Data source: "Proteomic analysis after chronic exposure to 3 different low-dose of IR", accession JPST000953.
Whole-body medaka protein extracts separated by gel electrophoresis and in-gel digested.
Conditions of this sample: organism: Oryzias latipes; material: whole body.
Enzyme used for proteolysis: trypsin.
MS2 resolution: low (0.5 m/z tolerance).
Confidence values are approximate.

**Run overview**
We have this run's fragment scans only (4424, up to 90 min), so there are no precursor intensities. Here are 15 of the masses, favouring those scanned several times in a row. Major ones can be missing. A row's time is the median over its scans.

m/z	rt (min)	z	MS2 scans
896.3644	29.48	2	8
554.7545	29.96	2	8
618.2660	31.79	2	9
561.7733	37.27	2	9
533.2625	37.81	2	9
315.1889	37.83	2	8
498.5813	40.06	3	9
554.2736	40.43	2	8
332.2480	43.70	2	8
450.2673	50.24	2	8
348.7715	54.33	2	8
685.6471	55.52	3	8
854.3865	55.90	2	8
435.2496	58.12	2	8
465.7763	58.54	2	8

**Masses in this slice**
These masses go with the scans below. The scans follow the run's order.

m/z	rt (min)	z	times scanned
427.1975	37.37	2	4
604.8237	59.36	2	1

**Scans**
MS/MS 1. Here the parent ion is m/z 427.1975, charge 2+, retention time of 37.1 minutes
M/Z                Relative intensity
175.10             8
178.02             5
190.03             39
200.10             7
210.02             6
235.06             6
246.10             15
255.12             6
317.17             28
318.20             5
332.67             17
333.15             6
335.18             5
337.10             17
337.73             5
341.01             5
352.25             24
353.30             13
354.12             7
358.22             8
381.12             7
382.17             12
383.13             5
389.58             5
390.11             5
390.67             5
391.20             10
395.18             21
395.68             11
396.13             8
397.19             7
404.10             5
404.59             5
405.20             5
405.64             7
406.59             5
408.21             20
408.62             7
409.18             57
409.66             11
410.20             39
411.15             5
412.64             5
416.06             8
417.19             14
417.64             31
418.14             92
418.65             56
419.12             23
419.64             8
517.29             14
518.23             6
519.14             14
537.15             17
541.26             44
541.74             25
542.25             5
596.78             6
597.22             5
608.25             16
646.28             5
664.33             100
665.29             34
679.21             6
Sequence: (ac)-M(ox)M(ox)SLAAR (high)
Fragment assignments: 175.10 [y1], 246.10 [y2], 317.17 [y3], 517.29 [y5], 664.33 [y6], 332.67 [y6^2], 190.03 [b1], 337.10 [b2], 537.15 [b4], 608.25 [b5], 679.21 [b6], 646.28 [y6-18], 519.14 [b4-18], 418.14 [precursor-18^2], 518.23 [y5 iso1], 665.29 [y6 iso1]

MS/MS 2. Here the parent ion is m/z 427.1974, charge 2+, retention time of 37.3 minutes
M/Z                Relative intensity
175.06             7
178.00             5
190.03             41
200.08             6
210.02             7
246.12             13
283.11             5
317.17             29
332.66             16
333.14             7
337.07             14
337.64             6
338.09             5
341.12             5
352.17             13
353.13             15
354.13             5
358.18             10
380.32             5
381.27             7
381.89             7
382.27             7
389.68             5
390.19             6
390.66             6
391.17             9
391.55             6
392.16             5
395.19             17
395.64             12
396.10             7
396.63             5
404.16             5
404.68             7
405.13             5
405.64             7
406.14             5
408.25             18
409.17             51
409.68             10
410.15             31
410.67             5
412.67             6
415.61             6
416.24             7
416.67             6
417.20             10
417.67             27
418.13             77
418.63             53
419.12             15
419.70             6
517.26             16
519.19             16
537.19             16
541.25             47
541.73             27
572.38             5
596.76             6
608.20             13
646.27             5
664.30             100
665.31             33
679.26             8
Same precursor as scan 1 and at about the same time. Shared peaks include scan 1's b5, b6, y1, y2, y3, y5, y6 and y6^2.
Sequence: (ac)-M(ox)M(ox)SLAAR (high)
Fragment assignments: 175.06 [y1], 246.12 [y2], 317.17 [y3], 517.26 [y5], 664.30 [y6], 332.66 [y6^2], 190.03 [b1], 337.07 [b2], 537.19 [b4], 608.20 [b5], 679.26 [b6], 646.27 [y6-18], 406.14 [b3-18], 519.19 [b4-18], 418.13 [precursor-18^2], 665.31 [y6 iso1]

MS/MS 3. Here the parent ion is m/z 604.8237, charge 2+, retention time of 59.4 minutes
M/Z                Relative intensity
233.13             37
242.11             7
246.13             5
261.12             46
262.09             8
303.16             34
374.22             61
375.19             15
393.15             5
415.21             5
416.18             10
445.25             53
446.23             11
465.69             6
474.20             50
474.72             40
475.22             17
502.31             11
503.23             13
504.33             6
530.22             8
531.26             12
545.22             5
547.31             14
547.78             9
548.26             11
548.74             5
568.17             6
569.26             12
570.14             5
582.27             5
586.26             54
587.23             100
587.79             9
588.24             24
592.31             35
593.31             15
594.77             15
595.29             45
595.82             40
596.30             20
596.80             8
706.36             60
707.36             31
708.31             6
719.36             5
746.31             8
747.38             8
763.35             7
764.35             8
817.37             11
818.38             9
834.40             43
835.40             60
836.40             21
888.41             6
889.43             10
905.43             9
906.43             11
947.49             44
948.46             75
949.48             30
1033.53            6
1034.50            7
Sequence: LFLQ(deam)NFAAGAR (very low)
Fragment assignments: 246.13 [y2], 303.16 [y3], 445.25 [y5], 592.31 [y6], 706.36 [y7], 835.40 [y8], 948.46 [y9], 474.72 [y9^2], 261.12 [b2], 503.23 [b4], 764.35 [b6], 906.43 [b8], 1034.50 [b10], 746.31 [b6-18], 747.38 [b6-17], 817.37 [b7-18], 888.41 [b8-18], 889.43 [b8-17], 233.13 [a2], 374.22 [y4 or b3], 595.82 [precursor-18^2], 446.23 [y5 iso1], 504.33 [b4 iso1], 593.31 [y6 iso1], 707.36 [y7 iso1], 836.40 [y8 iso1], 949.48 [y9 iso1]

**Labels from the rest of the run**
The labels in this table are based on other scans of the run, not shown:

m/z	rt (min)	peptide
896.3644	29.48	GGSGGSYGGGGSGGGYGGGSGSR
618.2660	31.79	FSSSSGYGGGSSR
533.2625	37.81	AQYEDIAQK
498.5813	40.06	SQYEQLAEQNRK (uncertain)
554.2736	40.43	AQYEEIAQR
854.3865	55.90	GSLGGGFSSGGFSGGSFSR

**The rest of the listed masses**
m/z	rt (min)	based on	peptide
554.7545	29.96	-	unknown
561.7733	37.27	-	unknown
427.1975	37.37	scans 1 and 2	(ac)-M(ox)M(ox)SLAAR
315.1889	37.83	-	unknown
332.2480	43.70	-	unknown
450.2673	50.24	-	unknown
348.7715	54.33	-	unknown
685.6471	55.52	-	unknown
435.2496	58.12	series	probably a PEG-type polymer or detergent, one of a series with steps of C2H4O
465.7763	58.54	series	probably a PEG-type polymer or detergent, one of a series with steps of C2H4O
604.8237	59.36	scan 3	LFLQ(deam)NFAAGAR (only a guess)